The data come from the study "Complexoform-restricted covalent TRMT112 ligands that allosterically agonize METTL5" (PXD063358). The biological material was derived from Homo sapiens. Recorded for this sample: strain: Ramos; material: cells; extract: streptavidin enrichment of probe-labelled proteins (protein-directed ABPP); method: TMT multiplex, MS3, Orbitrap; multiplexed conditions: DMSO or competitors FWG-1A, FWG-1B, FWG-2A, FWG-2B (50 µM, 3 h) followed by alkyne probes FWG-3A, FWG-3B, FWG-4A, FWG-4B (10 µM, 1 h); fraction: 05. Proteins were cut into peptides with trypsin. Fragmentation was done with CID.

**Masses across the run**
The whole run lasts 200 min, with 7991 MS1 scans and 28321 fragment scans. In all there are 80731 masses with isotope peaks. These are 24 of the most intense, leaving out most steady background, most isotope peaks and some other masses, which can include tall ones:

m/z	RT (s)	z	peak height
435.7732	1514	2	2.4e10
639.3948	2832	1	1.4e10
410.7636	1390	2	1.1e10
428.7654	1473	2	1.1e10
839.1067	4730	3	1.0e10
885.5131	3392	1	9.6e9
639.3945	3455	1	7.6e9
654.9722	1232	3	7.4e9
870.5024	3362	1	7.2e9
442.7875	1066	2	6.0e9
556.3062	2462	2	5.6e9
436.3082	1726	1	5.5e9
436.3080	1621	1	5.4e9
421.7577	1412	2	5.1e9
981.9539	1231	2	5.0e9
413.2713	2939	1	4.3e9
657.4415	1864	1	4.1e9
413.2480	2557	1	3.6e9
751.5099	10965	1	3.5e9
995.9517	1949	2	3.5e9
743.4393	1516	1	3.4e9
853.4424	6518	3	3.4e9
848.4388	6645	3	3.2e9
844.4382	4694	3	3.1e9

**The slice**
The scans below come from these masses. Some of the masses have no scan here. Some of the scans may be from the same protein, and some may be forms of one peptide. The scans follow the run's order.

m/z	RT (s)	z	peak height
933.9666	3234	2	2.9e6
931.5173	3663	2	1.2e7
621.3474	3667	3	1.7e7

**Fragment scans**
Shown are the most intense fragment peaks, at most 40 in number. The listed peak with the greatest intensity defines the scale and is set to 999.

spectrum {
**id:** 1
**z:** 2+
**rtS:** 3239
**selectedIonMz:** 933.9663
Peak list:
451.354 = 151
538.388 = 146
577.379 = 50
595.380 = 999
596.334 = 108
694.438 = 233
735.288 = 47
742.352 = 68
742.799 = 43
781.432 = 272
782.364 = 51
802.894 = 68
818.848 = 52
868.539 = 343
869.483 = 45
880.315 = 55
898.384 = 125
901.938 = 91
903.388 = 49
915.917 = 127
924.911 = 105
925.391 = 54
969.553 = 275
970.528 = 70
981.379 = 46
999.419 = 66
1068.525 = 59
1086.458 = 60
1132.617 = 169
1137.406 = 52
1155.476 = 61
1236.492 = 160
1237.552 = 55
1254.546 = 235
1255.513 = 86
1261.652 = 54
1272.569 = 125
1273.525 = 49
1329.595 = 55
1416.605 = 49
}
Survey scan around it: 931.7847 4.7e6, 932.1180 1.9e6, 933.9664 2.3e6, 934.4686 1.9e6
Best hit: YVLDDEYTSSVGSK(tmtpro) 99%
Source protein: Tyrosine-protein kinase BTK (BTK, Q06187)
Fragment assignments:
y3-H2O	577.379
y3	595.380
y4	694.438
y12^2	802.894
b7	898.384
y7	969.553
b8	999.419
b9	1086.458
y8	1132.617
b10-H2O	1155.476
b11-H2O	1254.546
y9	1261.652
b11	1272.569
b12	1329.595
b13	1416.605

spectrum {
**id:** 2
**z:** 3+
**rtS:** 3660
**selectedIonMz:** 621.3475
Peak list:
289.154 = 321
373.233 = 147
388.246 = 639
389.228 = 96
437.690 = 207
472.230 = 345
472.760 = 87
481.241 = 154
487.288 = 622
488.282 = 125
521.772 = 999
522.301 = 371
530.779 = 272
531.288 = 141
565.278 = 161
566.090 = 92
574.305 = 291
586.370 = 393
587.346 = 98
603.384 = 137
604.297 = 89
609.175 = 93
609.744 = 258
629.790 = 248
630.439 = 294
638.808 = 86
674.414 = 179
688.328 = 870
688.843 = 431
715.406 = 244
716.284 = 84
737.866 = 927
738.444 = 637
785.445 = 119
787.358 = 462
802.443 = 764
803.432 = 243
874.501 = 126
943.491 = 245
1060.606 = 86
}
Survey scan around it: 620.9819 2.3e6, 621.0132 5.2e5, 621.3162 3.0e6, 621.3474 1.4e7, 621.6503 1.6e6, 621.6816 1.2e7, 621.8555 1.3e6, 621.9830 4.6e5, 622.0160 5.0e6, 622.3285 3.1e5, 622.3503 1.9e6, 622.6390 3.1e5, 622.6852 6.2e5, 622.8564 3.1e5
Best hit: (tmtpro)-QLQAESVSEVVVNR 99%
Source protein: DNA-directed RNA polymerase, mitochondrial (POLRMT, O00411)
Fragment assignments:
y2	289.154
y4	487.288
y5	586.370
b3	674.414
y6	715.406
y7-NH3	785.445
y7	802.443
b5	874.501
b6-H2O	943.491
b7	1060.606

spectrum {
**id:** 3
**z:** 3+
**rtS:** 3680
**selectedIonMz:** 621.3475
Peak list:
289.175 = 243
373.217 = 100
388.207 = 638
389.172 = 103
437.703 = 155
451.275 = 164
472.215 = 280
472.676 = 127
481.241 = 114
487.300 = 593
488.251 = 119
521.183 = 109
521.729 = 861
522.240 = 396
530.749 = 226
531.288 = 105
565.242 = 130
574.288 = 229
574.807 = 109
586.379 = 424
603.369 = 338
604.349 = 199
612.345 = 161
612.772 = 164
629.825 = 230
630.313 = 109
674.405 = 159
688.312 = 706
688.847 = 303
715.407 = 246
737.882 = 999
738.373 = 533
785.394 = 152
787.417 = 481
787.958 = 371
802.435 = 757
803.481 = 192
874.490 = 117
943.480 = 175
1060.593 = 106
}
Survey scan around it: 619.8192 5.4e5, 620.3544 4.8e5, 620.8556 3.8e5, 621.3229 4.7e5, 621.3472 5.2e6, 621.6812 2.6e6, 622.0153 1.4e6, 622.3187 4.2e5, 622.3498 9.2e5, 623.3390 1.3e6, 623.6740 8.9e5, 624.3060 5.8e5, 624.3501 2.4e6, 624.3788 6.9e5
Same precursor as scan 2 and at about the same time. Shared peaks include scan 2's b3, b5, b7, y4, y5, y6 and y7.
Best hit: (tmtpro)-QLQAESVSEVVVNR 99%
Source protein: DNA-directed RNA polymerase, mitochondrial (POLRMT, O00411)
Fragment assignments:
y4	487.300
y5	586.379
b3	674.405
y6	715.407
y7-NH3	785.394
y7	802.435
b5	874.490
b7	1060.593

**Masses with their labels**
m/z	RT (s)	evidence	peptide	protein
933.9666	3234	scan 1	YVLDDEYTSSVGSK(tmtpro)	BTK
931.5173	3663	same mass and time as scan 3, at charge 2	(tmtpro)-QLQAESVSEVVVNR	POLRMT
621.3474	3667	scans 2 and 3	(tmtpro)-QLQAESVSEVVVNR	POLRMT